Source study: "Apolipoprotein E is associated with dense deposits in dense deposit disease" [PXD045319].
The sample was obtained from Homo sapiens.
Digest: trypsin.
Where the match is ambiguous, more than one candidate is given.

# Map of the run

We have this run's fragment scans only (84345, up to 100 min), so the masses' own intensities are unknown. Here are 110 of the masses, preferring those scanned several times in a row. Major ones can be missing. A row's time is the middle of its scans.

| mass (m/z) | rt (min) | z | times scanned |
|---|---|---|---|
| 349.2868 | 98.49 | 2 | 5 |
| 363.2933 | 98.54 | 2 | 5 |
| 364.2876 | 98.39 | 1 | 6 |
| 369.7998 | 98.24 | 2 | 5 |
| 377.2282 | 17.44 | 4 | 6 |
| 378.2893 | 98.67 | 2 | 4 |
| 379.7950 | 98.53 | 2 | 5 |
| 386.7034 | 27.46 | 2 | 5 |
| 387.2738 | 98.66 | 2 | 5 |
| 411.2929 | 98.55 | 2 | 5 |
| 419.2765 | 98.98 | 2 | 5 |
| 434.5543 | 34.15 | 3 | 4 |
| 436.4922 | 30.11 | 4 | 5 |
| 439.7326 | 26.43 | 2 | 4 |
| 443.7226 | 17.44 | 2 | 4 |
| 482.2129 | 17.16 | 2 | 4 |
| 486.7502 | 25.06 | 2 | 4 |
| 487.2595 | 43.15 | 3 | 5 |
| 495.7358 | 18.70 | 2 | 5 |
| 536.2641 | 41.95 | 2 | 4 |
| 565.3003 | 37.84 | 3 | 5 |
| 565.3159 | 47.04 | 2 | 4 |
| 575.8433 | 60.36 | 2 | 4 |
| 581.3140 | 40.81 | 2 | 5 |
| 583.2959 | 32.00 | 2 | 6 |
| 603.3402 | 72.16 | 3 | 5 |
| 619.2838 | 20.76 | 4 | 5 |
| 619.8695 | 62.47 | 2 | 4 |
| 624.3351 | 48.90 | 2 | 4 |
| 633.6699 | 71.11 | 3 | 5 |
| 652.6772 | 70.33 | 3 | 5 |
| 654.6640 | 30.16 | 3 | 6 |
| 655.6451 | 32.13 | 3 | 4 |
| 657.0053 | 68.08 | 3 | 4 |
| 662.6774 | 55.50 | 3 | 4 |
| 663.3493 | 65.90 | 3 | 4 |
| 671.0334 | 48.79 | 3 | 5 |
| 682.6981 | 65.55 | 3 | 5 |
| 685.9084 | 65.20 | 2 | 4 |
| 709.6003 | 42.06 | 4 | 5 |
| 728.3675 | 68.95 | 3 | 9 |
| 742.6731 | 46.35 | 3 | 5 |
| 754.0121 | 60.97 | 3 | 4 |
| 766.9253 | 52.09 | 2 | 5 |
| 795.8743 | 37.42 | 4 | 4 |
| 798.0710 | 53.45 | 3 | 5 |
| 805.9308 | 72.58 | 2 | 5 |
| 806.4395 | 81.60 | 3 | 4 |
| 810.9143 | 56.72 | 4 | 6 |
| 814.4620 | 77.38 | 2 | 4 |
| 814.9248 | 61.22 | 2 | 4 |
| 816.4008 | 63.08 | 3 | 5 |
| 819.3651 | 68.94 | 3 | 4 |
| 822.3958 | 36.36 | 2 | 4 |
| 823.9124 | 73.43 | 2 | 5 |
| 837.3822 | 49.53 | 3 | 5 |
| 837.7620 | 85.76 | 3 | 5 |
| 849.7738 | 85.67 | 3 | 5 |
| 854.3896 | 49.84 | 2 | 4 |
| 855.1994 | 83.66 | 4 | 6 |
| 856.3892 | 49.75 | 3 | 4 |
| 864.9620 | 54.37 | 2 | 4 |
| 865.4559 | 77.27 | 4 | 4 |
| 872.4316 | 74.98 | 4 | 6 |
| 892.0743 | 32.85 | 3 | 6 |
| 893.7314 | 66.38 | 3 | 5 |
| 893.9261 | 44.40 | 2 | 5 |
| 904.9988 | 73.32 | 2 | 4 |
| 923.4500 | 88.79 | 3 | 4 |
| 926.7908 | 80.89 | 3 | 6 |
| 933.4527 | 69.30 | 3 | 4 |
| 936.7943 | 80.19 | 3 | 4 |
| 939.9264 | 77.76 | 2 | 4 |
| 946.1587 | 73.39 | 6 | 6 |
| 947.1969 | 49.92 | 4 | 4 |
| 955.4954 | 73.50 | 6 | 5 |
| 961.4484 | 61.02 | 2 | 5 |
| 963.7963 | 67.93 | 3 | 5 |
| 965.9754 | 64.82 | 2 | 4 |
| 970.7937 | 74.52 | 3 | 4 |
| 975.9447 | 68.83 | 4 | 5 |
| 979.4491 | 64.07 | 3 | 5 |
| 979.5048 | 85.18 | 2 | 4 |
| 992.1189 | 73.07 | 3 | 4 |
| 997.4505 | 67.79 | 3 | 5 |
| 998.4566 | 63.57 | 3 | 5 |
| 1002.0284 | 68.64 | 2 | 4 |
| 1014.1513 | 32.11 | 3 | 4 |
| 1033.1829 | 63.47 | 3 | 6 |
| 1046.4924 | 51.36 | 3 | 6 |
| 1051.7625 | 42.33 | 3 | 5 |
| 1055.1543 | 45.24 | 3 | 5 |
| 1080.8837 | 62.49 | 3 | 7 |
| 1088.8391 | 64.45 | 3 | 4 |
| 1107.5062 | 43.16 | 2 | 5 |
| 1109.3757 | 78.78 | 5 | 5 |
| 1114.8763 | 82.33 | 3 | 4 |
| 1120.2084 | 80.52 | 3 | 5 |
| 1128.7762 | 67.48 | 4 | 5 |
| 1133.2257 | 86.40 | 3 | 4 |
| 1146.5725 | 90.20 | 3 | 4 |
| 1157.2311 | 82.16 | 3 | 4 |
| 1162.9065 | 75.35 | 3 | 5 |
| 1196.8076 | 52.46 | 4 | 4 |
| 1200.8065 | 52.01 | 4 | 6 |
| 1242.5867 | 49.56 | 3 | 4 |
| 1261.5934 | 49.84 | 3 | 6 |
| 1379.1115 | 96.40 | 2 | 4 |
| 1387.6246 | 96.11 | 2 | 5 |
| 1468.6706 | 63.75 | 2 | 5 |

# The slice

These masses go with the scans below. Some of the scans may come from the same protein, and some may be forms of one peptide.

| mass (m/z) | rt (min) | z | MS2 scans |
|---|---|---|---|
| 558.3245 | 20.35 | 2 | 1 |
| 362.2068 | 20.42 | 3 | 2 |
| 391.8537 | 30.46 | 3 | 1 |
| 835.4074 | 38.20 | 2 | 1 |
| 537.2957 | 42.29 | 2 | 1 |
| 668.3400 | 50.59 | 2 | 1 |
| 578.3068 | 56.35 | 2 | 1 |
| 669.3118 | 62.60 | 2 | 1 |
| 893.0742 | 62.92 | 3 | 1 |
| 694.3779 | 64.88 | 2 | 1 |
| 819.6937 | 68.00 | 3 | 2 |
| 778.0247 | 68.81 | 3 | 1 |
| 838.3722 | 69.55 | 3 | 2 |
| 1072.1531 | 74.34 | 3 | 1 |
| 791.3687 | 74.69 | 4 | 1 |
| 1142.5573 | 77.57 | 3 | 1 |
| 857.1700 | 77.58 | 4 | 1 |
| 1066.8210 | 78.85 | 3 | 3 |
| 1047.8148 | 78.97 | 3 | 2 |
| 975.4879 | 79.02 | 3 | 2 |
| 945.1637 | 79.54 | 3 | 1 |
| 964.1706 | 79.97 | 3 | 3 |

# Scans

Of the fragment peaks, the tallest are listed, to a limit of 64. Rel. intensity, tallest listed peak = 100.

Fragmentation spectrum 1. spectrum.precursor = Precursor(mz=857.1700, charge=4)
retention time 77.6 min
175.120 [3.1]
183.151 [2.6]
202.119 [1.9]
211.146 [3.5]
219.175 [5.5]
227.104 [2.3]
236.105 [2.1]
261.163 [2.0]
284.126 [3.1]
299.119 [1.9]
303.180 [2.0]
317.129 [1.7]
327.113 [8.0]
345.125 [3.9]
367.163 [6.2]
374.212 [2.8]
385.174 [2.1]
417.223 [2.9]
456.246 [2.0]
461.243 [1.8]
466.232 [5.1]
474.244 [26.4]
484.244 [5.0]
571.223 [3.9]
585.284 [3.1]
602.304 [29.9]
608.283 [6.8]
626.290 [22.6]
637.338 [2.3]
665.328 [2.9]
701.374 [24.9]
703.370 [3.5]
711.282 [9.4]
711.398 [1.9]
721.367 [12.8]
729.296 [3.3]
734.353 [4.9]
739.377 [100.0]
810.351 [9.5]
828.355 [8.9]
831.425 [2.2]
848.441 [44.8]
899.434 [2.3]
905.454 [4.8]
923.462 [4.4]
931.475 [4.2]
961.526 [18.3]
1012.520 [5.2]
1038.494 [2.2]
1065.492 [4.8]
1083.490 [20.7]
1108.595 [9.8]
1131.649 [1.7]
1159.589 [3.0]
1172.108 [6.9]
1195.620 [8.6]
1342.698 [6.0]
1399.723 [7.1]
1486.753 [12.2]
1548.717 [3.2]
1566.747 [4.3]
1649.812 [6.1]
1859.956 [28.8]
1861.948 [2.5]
ID: HSQTTAIPSC(+57.02)PEGTVPLYSGFSFLFVQGNQR, near certain
Source protein: Collagen alpha-3(IV) chain (COL4A3, Q01955)
Peak labels: 739.38 = b7, 848.44 = y7, 602.30 = y5, 1859.96 = y16, 474.24 = y4, 701.37 = y6, 626.29 = b6, 1083.49 = b10, 961.53 = y8, 721.37 = b7-18, 1486.75 = y13, 1108.60 = y9, 1195.62 = y10, 327.11 = int(PSC(+57.02)-18), 1399.72 = y12, 1172.11 = y21^2, 608.28 = b6-18, 1649.81 = y14, 1342.70 = y11, 484.24 = int(PEGTV), 905.45 = b9-18, 1065.49 = b10-18, 923.46 = b9, 571.22 = int(PSC(+57.02)PE), 345.13 = int(PSC(+57.02)), 211.15 = int(IP), 1548.72 = b15-18, 175.12 = y1, 284.13 = int(PEG), 417.22 = y3, 665.33 = int(PLYSGF), 374.21 = int(PLY), 183.15 = int(IP-28), 227.10 = int(PE), 385.17 = int(PEGT), 303.18 = y2, 261.16 = int(FL), 461.24 = int(PLYS)

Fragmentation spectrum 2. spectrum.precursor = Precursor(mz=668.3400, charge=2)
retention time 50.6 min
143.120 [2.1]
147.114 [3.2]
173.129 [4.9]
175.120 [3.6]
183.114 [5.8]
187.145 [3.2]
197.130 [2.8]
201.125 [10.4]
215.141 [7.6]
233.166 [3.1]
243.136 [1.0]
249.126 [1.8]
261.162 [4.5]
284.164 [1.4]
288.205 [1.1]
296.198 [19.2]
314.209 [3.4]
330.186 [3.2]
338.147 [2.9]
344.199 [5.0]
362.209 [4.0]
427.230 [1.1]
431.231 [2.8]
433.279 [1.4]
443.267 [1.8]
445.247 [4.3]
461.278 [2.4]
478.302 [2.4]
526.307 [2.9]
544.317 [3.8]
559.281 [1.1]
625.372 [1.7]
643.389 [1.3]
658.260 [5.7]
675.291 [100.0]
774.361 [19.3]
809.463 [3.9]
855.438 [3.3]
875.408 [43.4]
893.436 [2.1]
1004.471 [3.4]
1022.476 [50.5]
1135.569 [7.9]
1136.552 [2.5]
ID: VTIFTVPENC(+57.02)R, near certain
Source protein: Desmocollin-1 (DSC1, Q08554), a common contaminant
Peak labels: 675.29 = y5, 1022.48 = y8, 875.41 = y7, 774.36 = y6, 296.20 = b3-18, 201.13 = b2, 1135.57 = y9, 215.14 = int(TI), 183.11 = b2-18, 658.26 = y5-17, 344.20 = int(TIF-18), 173.13 = a2, 261.16 = int(IF), 445.25 = int(FTVP), 362.21 = int(TIF), 544.32 = b5-18, 175.12 = y1, 1004.47 = y8-18, 314.21 = b3, 187.15 = int(TI-28), 233.17 = int(IF-28), 338.15 = y5^2, 197.13 = int(VP), 461.28 = b4, 443.27 = b4-18, 249.13 = int(FT), 643.39 = b6-18, 559.28 = y9-18^2

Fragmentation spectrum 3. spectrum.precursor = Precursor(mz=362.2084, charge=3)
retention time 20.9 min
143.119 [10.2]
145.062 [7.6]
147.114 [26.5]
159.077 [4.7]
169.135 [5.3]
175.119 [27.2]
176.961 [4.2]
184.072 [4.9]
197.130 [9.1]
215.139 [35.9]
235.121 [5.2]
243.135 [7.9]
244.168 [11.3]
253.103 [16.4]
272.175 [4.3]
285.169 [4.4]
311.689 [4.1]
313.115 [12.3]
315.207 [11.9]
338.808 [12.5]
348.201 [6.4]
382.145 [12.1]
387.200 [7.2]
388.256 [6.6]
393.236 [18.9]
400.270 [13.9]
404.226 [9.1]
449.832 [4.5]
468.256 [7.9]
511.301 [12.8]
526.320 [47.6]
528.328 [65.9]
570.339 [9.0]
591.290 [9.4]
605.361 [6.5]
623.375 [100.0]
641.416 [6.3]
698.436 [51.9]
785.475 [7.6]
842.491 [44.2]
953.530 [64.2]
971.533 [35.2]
ID: LEGSGLQRPK, near certain
Source protein: Protein-glutamine gamma-glutamyltransferase K (TGM1, P22735)
Peak labels: 528.33 = y4, 953.53 = y9-18, 698.44 = y6, 842.49 = y8, 215.14 = a2, 971.53 = y9, 147.11 = y1, 393.24 = y7^2, 400.27 = y3, 511.30 = y4-17, 244.17 = y2, 243.14 = b2, 145.06 = int(GS), 785.48 = y7, 641.42 = y5, 285.17 = int(QR)

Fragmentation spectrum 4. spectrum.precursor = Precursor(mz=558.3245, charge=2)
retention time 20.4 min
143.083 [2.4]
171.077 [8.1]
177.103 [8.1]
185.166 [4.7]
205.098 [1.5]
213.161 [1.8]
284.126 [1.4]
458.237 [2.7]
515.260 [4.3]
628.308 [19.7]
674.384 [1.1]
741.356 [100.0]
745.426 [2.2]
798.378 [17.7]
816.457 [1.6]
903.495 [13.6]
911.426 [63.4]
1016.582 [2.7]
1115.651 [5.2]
ID: no confident match

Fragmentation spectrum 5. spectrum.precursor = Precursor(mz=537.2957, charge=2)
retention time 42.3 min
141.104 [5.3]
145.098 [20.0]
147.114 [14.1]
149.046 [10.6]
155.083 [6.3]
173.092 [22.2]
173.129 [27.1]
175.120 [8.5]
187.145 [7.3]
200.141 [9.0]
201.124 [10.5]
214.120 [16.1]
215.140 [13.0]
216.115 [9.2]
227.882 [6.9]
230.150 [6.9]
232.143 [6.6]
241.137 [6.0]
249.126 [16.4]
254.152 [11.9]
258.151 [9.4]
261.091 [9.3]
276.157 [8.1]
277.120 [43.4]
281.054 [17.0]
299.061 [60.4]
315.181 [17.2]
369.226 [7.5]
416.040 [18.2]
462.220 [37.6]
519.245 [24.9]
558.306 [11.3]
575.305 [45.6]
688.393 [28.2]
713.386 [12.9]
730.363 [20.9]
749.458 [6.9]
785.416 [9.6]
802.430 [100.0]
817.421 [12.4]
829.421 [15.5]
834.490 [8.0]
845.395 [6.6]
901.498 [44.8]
ID: ATVNLLGEEK, near certain
Source protein: Receptor expression-enhancing protein 5 (REEP5, Q00765)
Peak labels: 802.43 = y7, 575.31 = y5, 901.50 = y8, 462.22 = y4, 688.39 = y6, 173.13 = int(TV-28), 173.09 = b2, 145.10 = a2, 214.12 = int(VN), 147.11 = y1, 254.15 = b3-18, 201.12 = int(TV), 785.42 = y7-17, 276.16 = y2, 155.08 = b2-18

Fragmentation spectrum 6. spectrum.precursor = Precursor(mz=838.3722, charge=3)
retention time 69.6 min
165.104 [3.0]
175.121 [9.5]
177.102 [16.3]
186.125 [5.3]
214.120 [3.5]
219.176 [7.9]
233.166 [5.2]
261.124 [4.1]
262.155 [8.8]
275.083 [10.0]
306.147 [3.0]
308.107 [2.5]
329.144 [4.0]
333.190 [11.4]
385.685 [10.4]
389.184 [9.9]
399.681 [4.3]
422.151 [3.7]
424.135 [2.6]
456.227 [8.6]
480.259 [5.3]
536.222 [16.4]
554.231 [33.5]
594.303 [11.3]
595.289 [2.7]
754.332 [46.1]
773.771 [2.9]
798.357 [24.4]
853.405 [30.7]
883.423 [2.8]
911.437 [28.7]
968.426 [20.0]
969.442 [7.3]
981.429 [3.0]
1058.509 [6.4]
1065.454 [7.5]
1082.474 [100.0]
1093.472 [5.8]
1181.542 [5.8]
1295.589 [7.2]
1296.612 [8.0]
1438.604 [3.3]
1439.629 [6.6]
ID: (+57.02)-FTTM(+15.99)PFLFC(+57.02)NVNDVC(+57.02)NFASR, likely
Source protein: Collagen alpha-3(IV) chain (COL4A3, Q01955), if the peptide is right
Peak labels: 1082.47 = y9, 754.33 = y6, 554.23 = b4, 853.41 = y7, 911.44 = b7, 798.36 = b6, 968.43 = y8, 536.22 = b4-18, 177.10 = a1, 333.19 = y3, 594.30 = y5, 275.08 = int(C(+57.02)N), 389.18 = b3-18, 175.12 = y1, 262.16 = y2, 1065.45 = y9-17, 1295.59 = y11, 1058.51 = b8, 1181.54 = y10, 186.13 = int(NV-28), 480.26 = y4, 422.15 = int(FC(+57.02)N), 214.12 = int(NV), 1438.60 = y12-17, 306.15 = b2, 308.11 = int(FC(+57.02))

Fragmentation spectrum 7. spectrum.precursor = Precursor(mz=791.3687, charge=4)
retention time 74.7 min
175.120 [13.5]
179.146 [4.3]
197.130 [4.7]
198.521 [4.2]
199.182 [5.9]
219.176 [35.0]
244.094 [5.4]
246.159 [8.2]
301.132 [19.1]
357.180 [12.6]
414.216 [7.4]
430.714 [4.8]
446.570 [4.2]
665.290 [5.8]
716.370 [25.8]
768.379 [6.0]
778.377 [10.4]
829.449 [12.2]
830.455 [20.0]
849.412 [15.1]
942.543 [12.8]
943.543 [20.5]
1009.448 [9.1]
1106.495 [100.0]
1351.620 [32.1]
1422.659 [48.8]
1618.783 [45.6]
ID: YHIQGSVGHDWAALTFC(+57.02)LPC(+57.02)ALC(+57.02)QMAR, very likely
Source protein: Cornifelin (CNFN, Q9BYD5)
Peak labels: 1106.50 = y9, 1422.66 = b13, 1618.78 = b15-18, 1351.62 = b12, 301.13 = b2, 849.41 = y7, 175.12 = y1, 778.38 = y6, 1009.45 = y8, 246.16 = y2, 414.22 = b3, 768.38 = b14^2, 665.29 = y5

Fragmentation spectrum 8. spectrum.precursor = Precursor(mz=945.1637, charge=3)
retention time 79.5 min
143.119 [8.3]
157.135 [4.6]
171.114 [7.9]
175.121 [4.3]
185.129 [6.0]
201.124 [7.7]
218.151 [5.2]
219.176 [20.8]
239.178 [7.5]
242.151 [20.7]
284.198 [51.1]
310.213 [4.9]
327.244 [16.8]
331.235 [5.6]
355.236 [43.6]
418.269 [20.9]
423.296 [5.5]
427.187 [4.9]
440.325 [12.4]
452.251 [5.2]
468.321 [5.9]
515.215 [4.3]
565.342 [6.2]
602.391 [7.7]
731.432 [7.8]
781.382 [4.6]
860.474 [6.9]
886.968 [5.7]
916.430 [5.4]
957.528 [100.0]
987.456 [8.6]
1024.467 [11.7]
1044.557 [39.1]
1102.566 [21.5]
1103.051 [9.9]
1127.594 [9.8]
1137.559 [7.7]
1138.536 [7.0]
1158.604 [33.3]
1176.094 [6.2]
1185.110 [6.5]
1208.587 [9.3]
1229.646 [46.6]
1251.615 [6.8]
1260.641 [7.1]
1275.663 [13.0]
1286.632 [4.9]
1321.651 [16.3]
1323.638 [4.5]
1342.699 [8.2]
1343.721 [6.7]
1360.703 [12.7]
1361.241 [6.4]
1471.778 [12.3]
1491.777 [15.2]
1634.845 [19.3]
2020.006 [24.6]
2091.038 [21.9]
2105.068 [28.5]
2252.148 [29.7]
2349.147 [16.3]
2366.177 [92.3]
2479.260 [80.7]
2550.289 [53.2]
ID: LGLALNFSVFHYEIANSPEEAISLAK, near certain
Source protein: 14-3-3 protein sigma (SFN, P31947)
Peak labels: 957.53 = y9, 2366.18 = y21, 2479.26 = y22, 2550.29 = y23, 284.20 = b3, 1229.65 = y12, 355.24 = b4, 1044.56 = y10, 1158.60 = y11, 2252.15 = y20, 2105.07 = y19, 418.27 = y4, 242.15 = int(GLA), 1634.85 = y15, 2349.15 = y21-17, 1491.78 = b13, 1275.66 = y23^2, 1360.70 = y25^2, 440.33 = a5, 1471.78 = y14, 143.12 = a2, 171.11 = b2, 731.43 = y7, 201.12 = y2-17, 602.39 = y6, 860.47 = y8, 565.34 = b6-17, 185.13 = int(LA), 468.32 = b5, 886.97 = b16-17^2, 331.24 = y3, 218.15 = y2, 427.19 = int(PEEA), 157.14 = int(LA-28)

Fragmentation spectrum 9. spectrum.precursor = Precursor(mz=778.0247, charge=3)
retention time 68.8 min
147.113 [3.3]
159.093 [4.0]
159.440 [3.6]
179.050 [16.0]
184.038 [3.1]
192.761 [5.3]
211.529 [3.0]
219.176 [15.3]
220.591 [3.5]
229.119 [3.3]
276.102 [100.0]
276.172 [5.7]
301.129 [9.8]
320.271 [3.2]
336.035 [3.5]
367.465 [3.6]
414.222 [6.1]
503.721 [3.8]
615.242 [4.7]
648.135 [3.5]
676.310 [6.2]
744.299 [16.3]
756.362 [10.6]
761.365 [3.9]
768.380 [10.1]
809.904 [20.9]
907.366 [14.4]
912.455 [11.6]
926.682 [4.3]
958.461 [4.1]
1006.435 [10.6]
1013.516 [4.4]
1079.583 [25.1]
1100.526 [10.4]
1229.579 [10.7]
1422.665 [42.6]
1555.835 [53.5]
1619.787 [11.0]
Relative to scan 7, this peptide measures about 830.39 Da lighter. Recurring here: scan 7's b2, b3, b13 and b14^2. Shifted by that mass: that scan's y8 to 179.05 (y1 here), y9 to 276.10 (y2 here).
ID: YHIQGSVGHDWAALTFC(+57.02)LPC(+57.02), very likely
Source protein: Cornifelin (CNFN, Q9BYD5)
Peak labels: 276.10 = y2, 1422.67 = b13, 809.90 = b15-18^2, 179.05 = y1, 1619.79 = b15-17, 768.38 = b14^2, 301.13 = b2, 676.31 = b12^2, 414.22 = b3, 159.09 = imm(W)

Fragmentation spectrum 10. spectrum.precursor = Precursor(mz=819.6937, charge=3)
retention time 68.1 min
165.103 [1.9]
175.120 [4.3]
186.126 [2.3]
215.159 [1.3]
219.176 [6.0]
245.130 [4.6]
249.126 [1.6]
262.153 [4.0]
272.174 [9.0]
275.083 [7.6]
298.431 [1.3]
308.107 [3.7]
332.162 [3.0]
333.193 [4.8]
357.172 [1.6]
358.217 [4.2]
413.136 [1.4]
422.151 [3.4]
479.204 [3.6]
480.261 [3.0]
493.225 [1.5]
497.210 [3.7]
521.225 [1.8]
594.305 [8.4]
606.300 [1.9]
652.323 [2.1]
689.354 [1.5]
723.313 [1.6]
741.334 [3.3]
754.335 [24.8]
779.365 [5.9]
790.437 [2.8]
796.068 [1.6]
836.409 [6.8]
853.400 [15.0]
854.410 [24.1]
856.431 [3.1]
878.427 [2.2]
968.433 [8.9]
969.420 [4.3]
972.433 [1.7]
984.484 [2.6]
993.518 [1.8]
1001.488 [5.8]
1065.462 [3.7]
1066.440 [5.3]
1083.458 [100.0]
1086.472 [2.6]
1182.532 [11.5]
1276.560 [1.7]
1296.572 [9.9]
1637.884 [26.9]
ID: FTTM(+15.99)PFLFC(+57.02)NVN(+0.98)DVC(+57.02)NFASR, very likely
Source protein: Collagen alpha-3(IV) chain (COL4A3, Q01955)
Peak labels: 1083.46 = y9, 754.34 = y6, 854.41 = b7, 853.40 = y7, 1182.53 = y10, 1296.57 = y11, 968.43 = y8, 594.31 = y5, 275.08 = int(C(+57.02)N), 836.41 = b7-18, 779.37 = int(PFLFC(+57.02)N), 1001.49 = b8, 1066.44 = y9-17, 333.19 = y3, 245.13 = y2-17, 175.12 = y1, 358.22 = int(PFL), 262.15 = y2, 308.11 = int(FC(+57.02)), 497.21 = b4, 479.20 = b4-18, 422.15 = int(FC(+57.02)N), 741.33 = b6, 332.16 = b3-18, 480.26 = y4, 521.23 = int(FC(+57.02)NV), 972.43 = y16-17^2, 249.13 = b2

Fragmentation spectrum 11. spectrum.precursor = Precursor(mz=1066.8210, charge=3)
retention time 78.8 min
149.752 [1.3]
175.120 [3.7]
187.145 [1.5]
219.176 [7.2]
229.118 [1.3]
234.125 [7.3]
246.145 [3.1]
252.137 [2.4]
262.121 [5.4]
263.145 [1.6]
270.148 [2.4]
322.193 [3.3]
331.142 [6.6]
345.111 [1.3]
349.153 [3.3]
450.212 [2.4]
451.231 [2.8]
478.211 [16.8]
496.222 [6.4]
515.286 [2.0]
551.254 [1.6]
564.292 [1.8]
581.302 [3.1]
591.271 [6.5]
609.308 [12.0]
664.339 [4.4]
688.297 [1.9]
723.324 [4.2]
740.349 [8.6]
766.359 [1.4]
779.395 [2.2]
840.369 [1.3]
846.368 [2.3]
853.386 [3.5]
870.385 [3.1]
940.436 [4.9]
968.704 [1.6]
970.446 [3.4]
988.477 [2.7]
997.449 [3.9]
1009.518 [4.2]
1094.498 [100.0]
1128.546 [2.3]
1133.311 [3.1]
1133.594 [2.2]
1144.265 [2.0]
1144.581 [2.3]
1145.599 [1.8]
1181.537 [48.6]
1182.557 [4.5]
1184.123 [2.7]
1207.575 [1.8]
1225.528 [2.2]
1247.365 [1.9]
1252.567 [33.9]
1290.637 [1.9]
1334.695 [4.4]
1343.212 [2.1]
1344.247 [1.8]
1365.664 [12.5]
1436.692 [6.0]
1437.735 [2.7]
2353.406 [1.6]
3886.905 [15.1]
ID: (+57.02)-GFSFIMFTSAGSEGTGQALASPGSC(+57.02)LEEFR, likely
Source protein: Collagen alpha-3(IV) chain (COL4A3, Q01955), if the peptide is right
Peak labels: 1094.50 = y9, 1181.54 = y10, 1252.57 = y11, 478.21 = b4-18, 1365.66 = y12, 609.31 = b5, 740.35 = b6, 234.13 = a2, 331.14 = b3-18, 591.27 = y10^2, 496.22 = b4, 1436.69 = y13, 262.12 = b2, 940.44 = y7, 997.45 = y8, 175.12 = y1, 853.39 = y6, 970.45 = b8-18, 349.15 = b3, 322.19 = y2, 451.23 = y3, 988.48 = b8

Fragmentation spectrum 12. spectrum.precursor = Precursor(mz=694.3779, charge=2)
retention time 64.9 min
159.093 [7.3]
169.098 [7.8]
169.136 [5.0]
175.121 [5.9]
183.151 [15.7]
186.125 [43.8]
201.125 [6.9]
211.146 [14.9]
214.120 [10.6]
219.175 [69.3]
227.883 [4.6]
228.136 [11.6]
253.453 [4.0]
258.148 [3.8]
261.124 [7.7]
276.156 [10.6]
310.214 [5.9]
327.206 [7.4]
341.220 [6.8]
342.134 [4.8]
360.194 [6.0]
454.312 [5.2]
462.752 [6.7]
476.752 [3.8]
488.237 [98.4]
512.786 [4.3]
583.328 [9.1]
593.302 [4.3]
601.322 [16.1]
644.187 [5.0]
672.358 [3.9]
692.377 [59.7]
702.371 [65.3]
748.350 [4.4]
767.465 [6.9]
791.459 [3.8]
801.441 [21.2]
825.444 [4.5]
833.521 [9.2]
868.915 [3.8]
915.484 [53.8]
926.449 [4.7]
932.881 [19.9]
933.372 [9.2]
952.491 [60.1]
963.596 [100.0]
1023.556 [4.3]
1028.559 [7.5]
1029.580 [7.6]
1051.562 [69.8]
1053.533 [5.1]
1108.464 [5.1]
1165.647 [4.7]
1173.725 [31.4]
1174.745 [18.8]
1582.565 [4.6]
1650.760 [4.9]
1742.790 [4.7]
ID: PYVINVTLPDEK, very likely
Source protein: ATP-dependent RNA helicase DDX1 (DDX1, Q92499)
Peak labels: 488.24 = y4, 702.37 = y6, 915.48 = y8, 801.44 = y7, 601.32 = y5, 276.16 = y2, 261.12 = b2, 1028.56 = y9, 327.21 = int(VIN), 360.19 = b3, 342.13 = int(PDE), 258.15 = y2-18

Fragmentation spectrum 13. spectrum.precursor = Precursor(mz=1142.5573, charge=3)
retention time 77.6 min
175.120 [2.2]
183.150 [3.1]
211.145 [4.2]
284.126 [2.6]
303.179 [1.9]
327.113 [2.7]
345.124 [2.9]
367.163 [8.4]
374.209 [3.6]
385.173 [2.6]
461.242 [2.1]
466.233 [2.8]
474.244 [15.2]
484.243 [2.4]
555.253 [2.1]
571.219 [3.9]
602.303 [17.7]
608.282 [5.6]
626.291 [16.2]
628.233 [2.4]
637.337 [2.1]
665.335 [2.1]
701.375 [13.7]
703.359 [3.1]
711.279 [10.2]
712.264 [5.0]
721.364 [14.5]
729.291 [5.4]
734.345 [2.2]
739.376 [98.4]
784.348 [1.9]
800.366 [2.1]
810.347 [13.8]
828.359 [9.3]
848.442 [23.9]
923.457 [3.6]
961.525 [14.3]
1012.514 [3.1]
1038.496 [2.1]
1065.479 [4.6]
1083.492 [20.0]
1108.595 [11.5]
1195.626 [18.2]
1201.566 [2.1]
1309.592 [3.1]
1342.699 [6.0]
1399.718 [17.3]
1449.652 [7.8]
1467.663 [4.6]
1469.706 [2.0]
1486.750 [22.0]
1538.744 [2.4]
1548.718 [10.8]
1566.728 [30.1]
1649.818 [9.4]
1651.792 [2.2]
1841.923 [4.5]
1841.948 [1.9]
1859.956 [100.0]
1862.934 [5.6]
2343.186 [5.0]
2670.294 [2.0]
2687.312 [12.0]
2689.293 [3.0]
The same neutral mass as scan 1, in a different charge state and at about the same time. Shared peaks include scan 1's y8, y9, y10, y11, y12, y13, y14 and y16.
ID: HSQTTAIPSC(+57.02)PEGTVPLYSGFSFLFVQGNQR, near certain
Source protein: Collagen alpha-3(IV) chain (COL4A3, Q01955)
Peak labels: 1859.96 = y16, 739.38 = b7, 1566.73 = b15, 848.44 = y7, 1486.75 = y13, 1083.49 = b10, 1195.63 = y10, 602.30 = y5, 1399.72 = y12, 626.29 = b6, 474.24 = y4, 721.36 = b7-18, 961.53 = y8, 701.38 = y6, 2687.31 = y24, 1108.60 = y9, 1548.72 = b15-18, 1649.82 = y14, 1449.65 = b14-18, 1342.70 = y11, 608.28 = b6-18, 2343.19 = y21, 1065.48 = b10-18, 1467.66 = b14, 211.15 = int(IP), 571.22 = int(PSC(+57.02)PE), 923.46 = b9, 374.21 = int(PLY), 183.15 = int(IP-28), 1309.59 = b12, 345.12 = int(PSC(+57.02)), 327.11 = int(PSC(+57.02)-18), 385.17 = int(PEGT), 284.13 = int(PEG), 484.24 = int(PEGTV), 175.12 = y1, 555.25 = b5, 461.24 = int(PLYS), 665.34 = int(PLYSGF), 2670.29 = y24-17, 303.18 = y2

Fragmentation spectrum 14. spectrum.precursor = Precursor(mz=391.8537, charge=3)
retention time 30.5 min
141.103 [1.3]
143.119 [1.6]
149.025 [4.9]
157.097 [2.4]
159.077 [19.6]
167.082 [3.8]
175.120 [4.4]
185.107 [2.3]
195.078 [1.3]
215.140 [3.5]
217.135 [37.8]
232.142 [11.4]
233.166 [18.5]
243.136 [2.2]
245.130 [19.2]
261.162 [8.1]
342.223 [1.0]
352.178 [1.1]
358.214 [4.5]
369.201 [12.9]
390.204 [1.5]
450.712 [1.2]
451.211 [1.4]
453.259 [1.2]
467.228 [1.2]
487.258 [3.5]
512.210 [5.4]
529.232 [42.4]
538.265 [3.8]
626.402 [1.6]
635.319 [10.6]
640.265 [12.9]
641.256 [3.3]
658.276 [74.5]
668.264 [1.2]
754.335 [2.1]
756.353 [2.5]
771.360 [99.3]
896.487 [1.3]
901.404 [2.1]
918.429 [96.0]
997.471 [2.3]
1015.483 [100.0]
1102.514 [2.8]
ID: ASPFLEC(+57.02)HGR, likely; else SAPFIEC(+57.02)HGR, long shot
More than one peptide fits the precursor and some of the fragments.
Source protein: Collagen alpha-3(IV) chain (COL4A3, Q01955), if the peptide is right
Peak labels for the leading candidate: 1015.48 = y8, 771.36 = y6, 918.43 = y7, 658.28 = y5, 529.23 = y4, 217.14 = int(PF-28), 159.08 = b2, 245.13 = int(PF), 233.17 = int(FL-28), 640.27 = y5-18, 369.20 = y3, 232.14 = y2, 261.16 = int(FL), 512.21 = y4-17, 358.21 = int(PFL), 175.12 = y1, 215.14 = int(LE-28), 487.26 = int(PFLE), 641.26 = y5-17, 1102.51 = y9, 185.11 = y3^2, 997.47 = y8-18, 243.14 = int(LE), 901.40 = y7-17, 754.34 = y6-17, 390.20 = int(FLE), 451.21 = y7-18^2 iso1, 450.71 = y7-18^2, 352.18 = y3-17

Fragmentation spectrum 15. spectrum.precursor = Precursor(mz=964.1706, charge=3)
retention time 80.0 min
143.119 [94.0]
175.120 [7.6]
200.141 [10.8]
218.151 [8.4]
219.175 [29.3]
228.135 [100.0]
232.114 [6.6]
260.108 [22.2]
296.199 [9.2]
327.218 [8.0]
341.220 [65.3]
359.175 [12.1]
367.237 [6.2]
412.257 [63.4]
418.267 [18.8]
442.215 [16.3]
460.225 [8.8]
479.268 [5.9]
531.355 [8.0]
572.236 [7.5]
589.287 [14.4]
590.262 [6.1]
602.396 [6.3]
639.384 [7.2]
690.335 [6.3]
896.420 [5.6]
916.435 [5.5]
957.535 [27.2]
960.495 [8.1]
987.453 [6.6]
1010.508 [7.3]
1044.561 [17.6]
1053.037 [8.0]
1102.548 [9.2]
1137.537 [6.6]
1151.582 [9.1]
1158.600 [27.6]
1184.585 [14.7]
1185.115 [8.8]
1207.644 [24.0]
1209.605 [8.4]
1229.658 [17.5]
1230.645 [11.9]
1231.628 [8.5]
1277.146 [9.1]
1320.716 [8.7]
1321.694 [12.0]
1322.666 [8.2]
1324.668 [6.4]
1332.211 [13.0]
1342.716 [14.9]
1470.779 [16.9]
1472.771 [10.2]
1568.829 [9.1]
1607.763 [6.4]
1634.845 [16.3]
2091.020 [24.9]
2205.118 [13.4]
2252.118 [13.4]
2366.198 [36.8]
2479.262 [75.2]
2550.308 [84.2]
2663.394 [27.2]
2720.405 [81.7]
Compared with scan 8, this peptide measures about 57.02 Da heavier. The peaks in common include scan 8's y10, y11, y12, y15, y20, y21, y22 and y23. Moved by the same mass: scan 8's b2 to 228.14, b3 to 341.22, b4 to 412.26.
ID: (+57.02)-LGLALNFSVFHYEIANSPEEAISLAK, very likely
Source protein: 14-3-3 protein sigma (SFN, P31947)
Peak labels: 228.14 = b2, 143.12 = a1, 2550.31 = y23, 2720.41 = y25, 2479.26 = y22, 341.22 = b3, 412.26 = b4, 2366.20 = y21, 1158.60 = y11, 2663.39 = y24, 957.54 = y9, 418.27 = y4, 1044.56 = y10, 1229.66 = y12, 1634.85 = y15, 1342.72 = y13, 2252.12 = y20, 1332.21 = y24^2, 200.14 = a2, 1231.63 = y22-17^2, 218.15 = y2, 531.36 = y5, 1053.04 = y19^2, 639.38 = b6, 602.40 = y6, 479.27 = y9^2

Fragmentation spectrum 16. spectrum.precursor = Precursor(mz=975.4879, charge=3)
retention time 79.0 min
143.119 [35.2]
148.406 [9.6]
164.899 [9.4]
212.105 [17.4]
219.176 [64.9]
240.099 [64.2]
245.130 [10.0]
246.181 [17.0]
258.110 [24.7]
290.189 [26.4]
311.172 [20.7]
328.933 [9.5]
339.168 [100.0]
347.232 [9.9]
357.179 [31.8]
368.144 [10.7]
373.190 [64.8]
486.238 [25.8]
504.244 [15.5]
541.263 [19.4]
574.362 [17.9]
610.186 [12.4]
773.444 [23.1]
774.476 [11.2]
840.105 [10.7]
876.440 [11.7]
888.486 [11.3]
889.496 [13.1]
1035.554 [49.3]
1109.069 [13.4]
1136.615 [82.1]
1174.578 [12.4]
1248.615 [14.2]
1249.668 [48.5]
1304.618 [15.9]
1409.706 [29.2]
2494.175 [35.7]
ID: (+57.02)-EAVFPFQPGSVAEVC(+57.02)ITFDQANLTVK, toss-up; else E(+57.02)AVFPFQPGSVAEVC(+57.02)ITFDQANLTVK, long shot
Too few site-determining ions to place the modification firmly.
Source protein: Galectin-1 (LGALS1, P09382), if the peptide is right
Peak labels for the leading candidate: 339.17 = b3-18, 1136.62 = y10, 373.19 = int(PFQ), 240.10 = b2-18, 1035.55 = y9, 1249.67 = y11, 357.18 = b3, 1409.71 = y12, 486.24 = b4-18, 258.11 = b2, 773.44 = y7, 541.26 = int(PGSVAE), 574.36 = y5, 246.18 = y2, 504.24 = b4, 876.44 = b7, 888.49 = y8, 245.13 = int(FP), 347.23 = y3

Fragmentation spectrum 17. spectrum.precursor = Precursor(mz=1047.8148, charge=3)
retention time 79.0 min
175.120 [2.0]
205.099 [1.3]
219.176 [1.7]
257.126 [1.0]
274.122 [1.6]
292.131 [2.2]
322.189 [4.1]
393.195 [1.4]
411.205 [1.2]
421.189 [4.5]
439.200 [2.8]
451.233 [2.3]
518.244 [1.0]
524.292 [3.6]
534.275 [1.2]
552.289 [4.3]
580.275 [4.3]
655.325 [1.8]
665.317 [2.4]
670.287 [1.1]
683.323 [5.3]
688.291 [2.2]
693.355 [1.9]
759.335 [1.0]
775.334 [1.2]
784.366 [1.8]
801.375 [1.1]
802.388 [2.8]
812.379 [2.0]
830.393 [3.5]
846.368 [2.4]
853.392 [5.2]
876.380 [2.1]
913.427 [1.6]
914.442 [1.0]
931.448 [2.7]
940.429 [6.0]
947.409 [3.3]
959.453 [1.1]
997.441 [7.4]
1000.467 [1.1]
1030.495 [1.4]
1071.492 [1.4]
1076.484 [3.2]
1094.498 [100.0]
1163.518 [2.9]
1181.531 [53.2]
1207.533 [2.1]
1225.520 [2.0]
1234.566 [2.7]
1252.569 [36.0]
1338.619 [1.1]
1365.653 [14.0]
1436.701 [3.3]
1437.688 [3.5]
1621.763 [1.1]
ID: GFSFIMFTSAGSEGTGQALASPGSC(+57.02)LEEFR, near certain
Source protein: Collagen alpha-3(IV) chain (COL4A3, Q01955)
Peak labels: 1094.50 = y9, 1181.53 = y10, 1252.57 = y11, 1365.65 = y12, 997.44 = y8, 940.43 = y7, 683.32 = b6, 853.39 = y6, 421.19 = b4-18, 552.29 = b5, 580.28 = y4, 322.19 = y2, 524.29 = a5, 830.39 = b7, 1436.70 = y13, 1076.48 = y9-18, 1163.52 = y10-18, 439.20 = b4, 802.39 = y15-18^2, 931.45 = b8, 1234.57 = y11-18, 665.32 = b6-18, 451.23 = y3, 292.13 = b3, 812.38 = b7-18, 175.12 = y1, 693.36 = y5, 655.33 = a6, 913.43 = b8-18, 274.12 = b3-18, 1071.49 = b10-18, 205.10 = b2, 534.28 = b5-18, 411.21 = a4, 1621.76 = y15, 1000.47 = b9-18, 257.13 = int(GQA)

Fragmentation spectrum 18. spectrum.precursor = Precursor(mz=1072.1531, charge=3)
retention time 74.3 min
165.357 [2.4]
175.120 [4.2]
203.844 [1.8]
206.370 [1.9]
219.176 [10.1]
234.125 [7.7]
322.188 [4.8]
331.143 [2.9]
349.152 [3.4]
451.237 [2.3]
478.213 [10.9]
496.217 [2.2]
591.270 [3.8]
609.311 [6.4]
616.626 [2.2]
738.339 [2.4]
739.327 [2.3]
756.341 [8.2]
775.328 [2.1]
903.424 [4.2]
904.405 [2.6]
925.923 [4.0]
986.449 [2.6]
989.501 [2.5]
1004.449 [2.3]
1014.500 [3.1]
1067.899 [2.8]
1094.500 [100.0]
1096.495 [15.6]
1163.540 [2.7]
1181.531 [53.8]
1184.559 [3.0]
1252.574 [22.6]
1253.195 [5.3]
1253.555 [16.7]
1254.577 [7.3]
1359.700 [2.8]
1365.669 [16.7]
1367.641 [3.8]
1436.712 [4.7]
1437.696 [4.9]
ID: (+57.02)-GFSFIM(+15.99)FTSAGSEGTGQALASPGSC(+57.02)LEEFR, long shot
Source protein: Collagen alpha-3(IV) chain (COL4A3, Q01955), if the peptide is right
Peak labels: 1094.50 = y9, 1181.53 = y10, 1252.57 = y11, 1365.67 = y12, 478.21 = b4-18, 756.34 = b6, 234.13 = a2, 609.31 = b5, 322.19 = y2, 1436.71 = y13, 175.12 = y1, 903.42 = b7, 591.27 = y10^2, 349.15 = b3, 331.14 = b3-18, 1163.54 = y10-18, 986.45 = b8-18, 738.34 = b6-18, 451.24 = y3, 1004.45 = b8, 496.22 = b4

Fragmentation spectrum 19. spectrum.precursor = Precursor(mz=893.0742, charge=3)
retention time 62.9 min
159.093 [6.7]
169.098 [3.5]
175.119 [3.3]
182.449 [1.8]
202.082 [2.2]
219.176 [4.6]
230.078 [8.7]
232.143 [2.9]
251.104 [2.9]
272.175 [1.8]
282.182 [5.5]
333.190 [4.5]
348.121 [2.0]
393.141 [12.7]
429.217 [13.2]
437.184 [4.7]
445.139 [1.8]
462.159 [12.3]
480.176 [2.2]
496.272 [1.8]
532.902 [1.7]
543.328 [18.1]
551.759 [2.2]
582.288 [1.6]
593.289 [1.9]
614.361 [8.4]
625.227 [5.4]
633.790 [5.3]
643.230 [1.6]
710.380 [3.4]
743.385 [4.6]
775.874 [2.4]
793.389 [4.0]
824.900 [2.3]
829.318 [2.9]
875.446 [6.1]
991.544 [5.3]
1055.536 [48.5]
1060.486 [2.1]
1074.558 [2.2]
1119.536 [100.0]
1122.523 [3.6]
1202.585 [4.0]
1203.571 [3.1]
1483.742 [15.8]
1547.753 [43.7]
ID: NDYSYWLSTPALM(+15.99)PM(+15.99)NM(+15.99)APITGR, toss-up; else NDYSYWLSTPALM(+15.99)P(+15.99)MNM(+15.99)APITGR, long shot
Too few site-determining ions to place the modification firmly.
Source protein: Collagen alpha-3(IV) chain (COL4A3, Q01955), if the peptide is right
Peak labels for the leading candidate: 1119.54 = y10, 1055.54 = y10-64, 1547.75 = y14, 543.33 = y5, 1483.74 = y14-64, 429.22 = y8-18^2, 393.14 = b3, 462.16 = b4-18, 230.08 = b2, 614.36 = y6, 159.09 = imm(W), 875.45 = y8, 282.18 = int(PAL), 625.23 = b5-18, 633.79 = y11^2, 437.18 = int(SYW), 743.39 = y7-18, 333.19 = y3, 169.10 = int(PA), 175.12 = y1, 251.10 = int(YS), 829.32 = b6, 232.14 = y2, 824.90 = y15^2, 202.08 = a2, 551.76 = y10-17^2, 480.18 = b4, 643.23 = b5

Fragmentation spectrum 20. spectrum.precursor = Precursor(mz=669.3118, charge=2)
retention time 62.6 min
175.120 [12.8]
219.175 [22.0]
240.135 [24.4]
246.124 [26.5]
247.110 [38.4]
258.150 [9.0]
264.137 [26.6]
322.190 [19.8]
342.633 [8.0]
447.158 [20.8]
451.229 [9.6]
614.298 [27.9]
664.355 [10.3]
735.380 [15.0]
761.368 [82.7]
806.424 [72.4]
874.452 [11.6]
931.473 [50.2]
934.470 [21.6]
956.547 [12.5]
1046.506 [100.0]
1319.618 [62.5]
ID: QYDGIFYEFR, near certain
Source protein: Protein NipSnap homolog 3A (NIPSNAP3A, Q9UFN0)
Peak labels: 1046.51 = y8, 761.37 = y5, 931.47 = y7, 614.30 = y4, 264.14 = a2, 447.16 = b4-17, 322.19 = y2, 175.12 = y1, 874.45 = y6, 451.23 = y3

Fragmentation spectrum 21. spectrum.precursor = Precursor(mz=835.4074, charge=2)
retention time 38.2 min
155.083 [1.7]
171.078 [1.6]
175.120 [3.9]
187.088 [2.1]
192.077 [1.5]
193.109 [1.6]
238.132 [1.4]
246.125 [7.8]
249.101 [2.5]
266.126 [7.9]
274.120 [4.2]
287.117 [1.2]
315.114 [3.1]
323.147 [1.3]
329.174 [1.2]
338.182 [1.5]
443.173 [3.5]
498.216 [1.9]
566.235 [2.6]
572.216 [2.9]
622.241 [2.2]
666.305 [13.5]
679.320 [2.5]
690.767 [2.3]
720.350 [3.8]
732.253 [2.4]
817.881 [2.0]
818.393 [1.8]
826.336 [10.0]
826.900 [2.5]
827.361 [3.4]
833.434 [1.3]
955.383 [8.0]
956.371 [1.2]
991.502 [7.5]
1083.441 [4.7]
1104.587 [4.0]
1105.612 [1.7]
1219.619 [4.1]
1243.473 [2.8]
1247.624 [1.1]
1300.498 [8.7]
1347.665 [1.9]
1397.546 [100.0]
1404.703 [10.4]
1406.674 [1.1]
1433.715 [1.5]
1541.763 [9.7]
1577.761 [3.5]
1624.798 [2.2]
ID: (+57.02)-AHGQDLGTLGSC(+57.02)LQR, likely; else AH(+57.02)GQDLGTLGSC(+57.02)LQR, long shot
Too few site-determining ions to place the modification firmly.
Source protein: Collagen alpha-3(IV) chain (COL4A3, Q01955)
Peak labels for the leading candidate: 1404.70 = y13, 1541.76 = y14, 266.13 = b2, 991.50 = y9, 1219.62 = y11, 1104.59 = y10, 175.12 = y1, 720.35 = y6, 566.24 = b5, 679.32 = b6, 826.90 = precursor-17^2, 1347.67 = y12, 238.13 = a2, 323.15 = b3, 833.43 = y7

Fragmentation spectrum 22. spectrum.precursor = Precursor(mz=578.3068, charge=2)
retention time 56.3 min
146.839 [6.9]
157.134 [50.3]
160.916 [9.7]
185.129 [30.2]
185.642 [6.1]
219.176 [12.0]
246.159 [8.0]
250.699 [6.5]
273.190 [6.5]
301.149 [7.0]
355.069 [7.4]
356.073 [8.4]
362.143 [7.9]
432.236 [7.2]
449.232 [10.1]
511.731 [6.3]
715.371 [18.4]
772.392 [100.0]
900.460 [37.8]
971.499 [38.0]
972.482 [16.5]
ID: ALAQGPWWAR, near certain
Source protein: 1-phosphatidylinositol 4,5-bisphosphate phosphodiesterase delta-1 (PLCD1, P51178)
Peak labels: 772.39 = y6, 157.13 = a2, 971.50 = y8, 900.46 = y7, 185.13 = b2, 715.37 = y5, 246.16 = y2, 432.24 = y3

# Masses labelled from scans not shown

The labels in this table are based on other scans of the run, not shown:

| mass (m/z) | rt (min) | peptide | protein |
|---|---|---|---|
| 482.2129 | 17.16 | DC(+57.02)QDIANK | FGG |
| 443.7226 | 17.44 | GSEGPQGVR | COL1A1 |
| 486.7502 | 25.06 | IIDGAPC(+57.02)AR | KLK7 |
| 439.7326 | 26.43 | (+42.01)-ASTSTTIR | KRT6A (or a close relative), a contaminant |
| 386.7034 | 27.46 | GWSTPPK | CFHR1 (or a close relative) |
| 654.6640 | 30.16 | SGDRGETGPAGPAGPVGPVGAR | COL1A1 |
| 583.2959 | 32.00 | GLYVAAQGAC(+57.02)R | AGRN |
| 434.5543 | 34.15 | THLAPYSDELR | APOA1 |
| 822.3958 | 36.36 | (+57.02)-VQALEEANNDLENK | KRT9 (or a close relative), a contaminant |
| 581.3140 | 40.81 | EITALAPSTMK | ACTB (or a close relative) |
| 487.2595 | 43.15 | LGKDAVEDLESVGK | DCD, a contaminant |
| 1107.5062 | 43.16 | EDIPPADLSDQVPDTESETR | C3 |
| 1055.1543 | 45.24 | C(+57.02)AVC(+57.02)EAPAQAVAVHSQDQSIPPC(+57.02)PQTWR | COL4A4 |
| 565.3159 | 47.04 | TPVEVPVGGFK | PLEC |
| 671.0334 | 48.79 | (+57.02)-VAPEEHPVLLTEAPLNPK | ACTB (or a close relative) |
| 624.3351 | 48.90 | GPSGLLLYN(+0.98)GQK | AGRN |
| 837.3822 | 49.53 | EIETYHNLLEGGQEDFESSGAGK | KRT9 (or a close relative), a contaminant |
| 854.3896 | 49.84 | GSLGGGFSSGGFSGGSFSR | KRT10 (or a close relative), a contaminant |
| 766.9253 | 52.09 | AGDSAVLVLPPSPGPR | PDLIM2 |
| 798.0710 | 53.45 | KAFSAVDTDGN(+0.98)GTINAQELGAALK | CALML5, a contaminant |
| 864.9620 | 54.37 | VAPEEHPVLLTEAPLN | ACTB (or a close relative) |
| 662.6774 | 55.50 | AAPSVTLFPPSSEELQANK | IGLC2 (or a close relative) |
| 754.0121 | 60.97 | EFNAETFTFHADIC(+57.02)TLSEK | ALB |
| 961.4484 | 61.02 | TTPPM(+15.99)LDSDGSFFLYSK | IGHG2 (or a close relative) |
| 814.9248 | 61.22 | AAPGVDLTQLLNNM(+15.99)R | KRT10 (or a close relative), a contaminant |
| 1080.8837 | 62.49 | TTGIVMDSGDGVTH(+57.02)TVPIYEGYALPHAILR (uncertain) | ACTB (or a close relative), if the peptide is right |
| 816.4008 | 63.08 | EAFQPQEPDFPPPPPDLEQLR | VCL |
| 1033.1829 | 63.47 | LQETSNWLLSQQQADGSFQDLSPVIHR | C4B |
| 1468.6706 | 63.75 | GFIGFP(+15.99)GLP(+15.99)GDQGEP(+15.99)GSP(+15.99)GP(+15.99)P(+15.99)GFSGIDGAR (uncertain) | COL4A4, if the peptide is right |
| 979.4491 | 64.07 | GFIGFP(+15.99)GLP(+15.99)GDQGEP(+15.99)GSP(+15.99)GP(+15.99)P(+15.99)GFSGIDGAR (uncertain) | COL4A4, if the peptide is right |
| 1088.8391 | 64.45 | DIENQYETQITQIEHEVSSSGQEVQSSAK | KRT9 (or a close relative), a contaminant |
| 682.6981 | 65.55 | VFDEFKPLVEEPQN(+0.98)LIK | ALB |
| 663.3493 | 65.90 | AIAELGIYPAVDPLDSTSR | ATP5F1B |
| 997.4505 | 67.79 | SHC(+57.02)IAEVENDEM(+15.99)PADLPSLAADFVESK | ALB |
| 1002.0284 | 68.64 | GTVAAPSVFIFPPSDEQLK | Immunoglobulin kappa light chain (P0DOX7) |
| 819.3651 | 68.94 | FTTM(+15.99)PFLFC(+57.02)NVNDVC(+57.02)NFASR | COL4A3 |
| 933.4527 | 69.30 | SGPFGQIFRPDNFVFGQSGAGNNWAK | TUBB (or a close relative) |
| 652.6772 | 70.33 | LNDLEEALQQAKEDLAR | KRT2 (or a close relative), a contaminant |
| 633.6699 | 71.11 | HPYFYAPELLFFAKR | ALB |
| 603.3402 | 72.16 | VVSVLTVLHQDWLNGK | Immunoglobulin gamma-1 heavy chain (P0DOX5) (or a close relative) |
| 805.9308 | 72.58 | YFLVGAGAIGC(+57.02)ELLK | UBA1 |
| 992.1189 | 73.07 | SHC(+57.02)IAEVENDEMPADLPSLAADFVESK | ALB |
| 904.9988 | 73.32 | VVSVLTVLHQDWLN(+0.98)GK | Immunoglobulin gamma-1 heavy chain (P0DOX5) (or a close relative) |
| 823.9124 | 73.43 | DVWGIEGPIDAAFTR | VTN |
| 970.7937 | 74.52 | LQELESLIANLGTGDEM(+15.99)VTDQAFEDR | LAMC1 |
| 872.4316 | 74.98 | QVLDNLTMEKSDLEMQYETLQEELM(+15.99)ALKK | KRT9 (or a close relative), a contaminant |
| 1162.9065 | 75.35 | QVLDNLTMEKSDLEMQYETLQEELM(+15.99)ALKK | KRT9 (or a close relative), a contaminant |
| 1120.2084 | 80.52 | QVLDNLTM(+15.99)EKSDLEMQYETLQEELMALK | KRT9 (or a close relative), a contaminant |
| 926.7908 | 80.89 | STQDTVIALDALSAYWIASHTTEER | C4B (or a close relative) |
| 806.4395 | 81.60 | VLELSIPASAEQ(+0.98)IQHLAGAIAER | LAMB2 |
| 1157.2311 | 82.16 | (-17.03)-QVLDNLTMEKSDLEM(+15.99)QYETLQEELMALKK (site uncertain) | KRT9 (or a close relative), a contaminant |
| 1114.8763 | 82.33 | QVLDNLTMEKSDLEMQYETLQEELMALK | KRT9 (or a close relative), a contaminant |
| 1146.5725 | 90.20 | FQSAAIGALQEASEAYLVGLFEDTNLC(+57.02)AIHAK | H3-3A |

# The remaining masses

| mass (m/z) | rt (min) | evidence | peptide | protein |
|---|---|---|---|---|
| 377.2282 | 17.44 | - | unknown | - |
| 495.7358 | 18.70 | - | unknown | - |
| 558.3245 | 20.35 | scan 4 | unknown | - |
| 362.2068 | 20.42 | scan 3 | LEGSGLQRPK | TGM1 |
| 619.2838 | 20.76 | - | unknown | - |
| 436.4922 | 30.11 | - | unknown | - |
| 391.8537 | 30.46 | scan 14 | ASPFLEC(+57.02)HGR (uncertain) | COL4A3, if the peptide is right |
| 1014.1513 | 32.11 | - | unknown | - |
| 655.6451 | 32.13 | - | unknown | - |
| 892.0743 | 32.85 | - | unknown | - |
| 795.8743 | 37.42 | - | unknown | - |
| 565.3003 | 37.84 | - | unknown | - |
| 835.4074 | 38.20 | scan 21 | (+57.02)-AHGQDLGTLGSC(+57.02)LQR (site uncertain) | COL4A3 |
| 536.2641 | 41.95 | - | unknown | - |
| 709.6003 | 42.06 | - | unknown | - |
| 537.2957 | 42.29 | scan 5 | ATVNLLGEEK | REEP5 |
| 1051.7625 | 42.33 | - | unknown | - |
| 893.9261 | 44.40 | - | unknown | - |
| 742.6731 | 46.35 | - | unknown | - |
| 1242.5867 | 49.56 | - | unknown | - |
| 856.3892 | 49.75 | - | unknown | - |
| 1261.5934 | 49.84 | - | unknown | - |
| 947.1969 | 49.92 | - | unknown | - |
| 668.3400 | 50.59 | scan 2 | VTIFTVPENC(+57.02)R | DSC1, a contaminant |
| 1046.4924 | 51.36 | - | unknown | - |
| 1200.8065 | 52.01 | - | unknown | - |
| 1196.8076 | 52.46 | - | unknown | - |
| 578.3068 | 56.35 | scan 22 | ALAQGPWWAR | PLCD1 |
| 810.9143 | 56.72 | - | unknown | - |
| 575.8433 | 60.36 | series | probably a PEG-type polymer or detergent, one of a series 44.026 Da apart in neutral mass | - |
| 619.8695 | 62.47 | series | probably a PEG-type polymer or detergent, one of a series 44.026 Da apart in neutral mass | - |
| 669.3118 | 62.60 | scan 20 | QYDGIFYEFR | NIPSNAP3A |
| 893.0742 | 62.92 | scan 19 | NDYSYWLSTPALM(+15.99)PM(+15.99)NM(+15.99)APITGR (only a guess) | COL4A3, if the peptide is right |
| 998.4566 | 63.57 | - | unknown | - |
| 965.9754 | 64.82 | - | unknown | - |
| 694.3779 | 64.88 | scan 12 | PYVINVTLPDEK | DDX1 |
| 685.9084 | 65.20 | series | probably a PEG-type polymer or detergent, one of a series 44.026 Da apart in neutral mass | - |
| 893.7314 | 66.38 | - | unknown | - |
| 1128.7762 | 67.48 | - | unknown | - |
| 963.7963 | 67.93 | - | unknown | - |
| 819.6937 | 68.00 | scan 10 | FTTM(+15.99)PFLFC(+57.02)NVN(+0.98)DVC(+57.02)NFASR | COL4A3 |
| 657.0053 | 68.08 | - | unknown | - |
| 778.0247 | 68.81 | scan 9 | YHIQGSVGHDWAALTFC(+57.02)LPC(+57.02) | CNFN |
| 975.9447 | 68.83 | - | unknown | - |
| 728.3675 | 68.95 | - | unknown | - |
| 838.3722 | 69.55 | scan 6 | (+57.02)-FTTM(+15.99)PFLFC(+57.02)NVNDVC(+57.02)NFASR (uncertain) | COL4A3, if the peptide is right |
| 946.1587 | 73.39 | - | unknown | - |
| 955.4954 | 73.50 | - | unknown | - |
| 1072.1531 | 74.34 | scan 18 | (+57.02)-GFSFIM(+15.99)FTSAGSEGTGQALASPGSC(+57.02)LEEFR (only a guess) | COL4A3, if the peptide is right |
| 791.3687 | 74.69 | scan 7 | YHIQGSVGHDWAALTFC(+57.02)LPC(+57.02)ALC(+57.02)QMAR | CNFN |
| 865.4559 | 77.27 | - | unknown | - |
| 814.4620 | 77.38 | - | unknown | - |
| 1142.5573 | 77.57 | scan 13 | HSQTTAIPSC(+57.02)PEGTVPLYSGFSFLFVQGNQR | COL4A3 |
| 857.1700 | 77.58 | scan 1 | HSQTTAIPSC(+57.02)PEGTVPLYSGFSFLFVQGNQR | COL4A3 |
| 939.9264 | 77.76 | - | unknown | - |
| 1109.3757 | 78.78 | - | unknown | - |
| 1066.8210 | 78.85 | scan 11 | (+57.02)-GFSFIMFTSAGSEGTGQALASPGSC(+57.02)LEEFR (uncertain) | COL4A3, if the peptide is right |
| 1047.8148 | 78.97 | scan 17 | GFSFIMFTSAGSEGTGQALASPGSC(+57.02)LEEFR | COL4A3 |
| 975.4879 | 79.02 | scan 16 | (+57.02)-EAVFPFQPGSVAEVC(+57.02)ITFDQANLTVK (uncertain) | LGALS1, if the peptide is right |
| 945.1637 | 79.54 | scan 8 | LGLALNFSVFHYEIANSPEEAISLAK | SFN |
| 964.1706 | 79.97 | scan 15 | (+57.02)-LGLALNFSVFHYEIANSPEEAISLAK | SFN |
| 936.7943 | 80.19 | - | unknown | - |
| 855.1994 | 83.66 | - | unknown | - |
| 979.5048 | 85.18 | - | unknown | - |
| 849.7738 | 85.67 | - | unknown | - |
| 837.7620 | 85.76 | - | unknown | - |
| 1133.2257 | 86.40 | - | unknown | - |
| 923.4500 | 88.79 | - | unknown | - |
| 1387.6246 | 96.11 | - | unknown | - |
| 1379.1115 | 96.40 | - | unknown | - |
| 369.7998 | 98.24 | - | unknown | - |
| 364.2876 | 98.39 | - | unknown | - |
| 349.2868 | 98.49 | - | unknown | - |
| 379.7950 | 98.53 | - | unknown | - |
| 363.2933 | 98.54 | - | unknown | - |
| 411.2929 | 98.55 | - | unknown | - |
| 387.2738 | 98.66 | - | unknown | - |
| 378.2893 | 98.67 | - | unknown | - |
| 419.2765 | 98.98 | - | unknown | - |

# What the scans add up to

- Scans 1, 10, 13, 17 and 21: 4 peptides of Collagen alpha-3(IV) chain (COL4A3, Q01955). These scans cover residues 1451-1516 and 1580-1609 of its 1670 residues. Scans 6, 11, 14, 18 and 19 may belong here too.
- Scans 7 and 9: 2 peptides of Cornifelin (CNFN, Q9BYD5). These scans cover residues 80-106 of its 112 residues.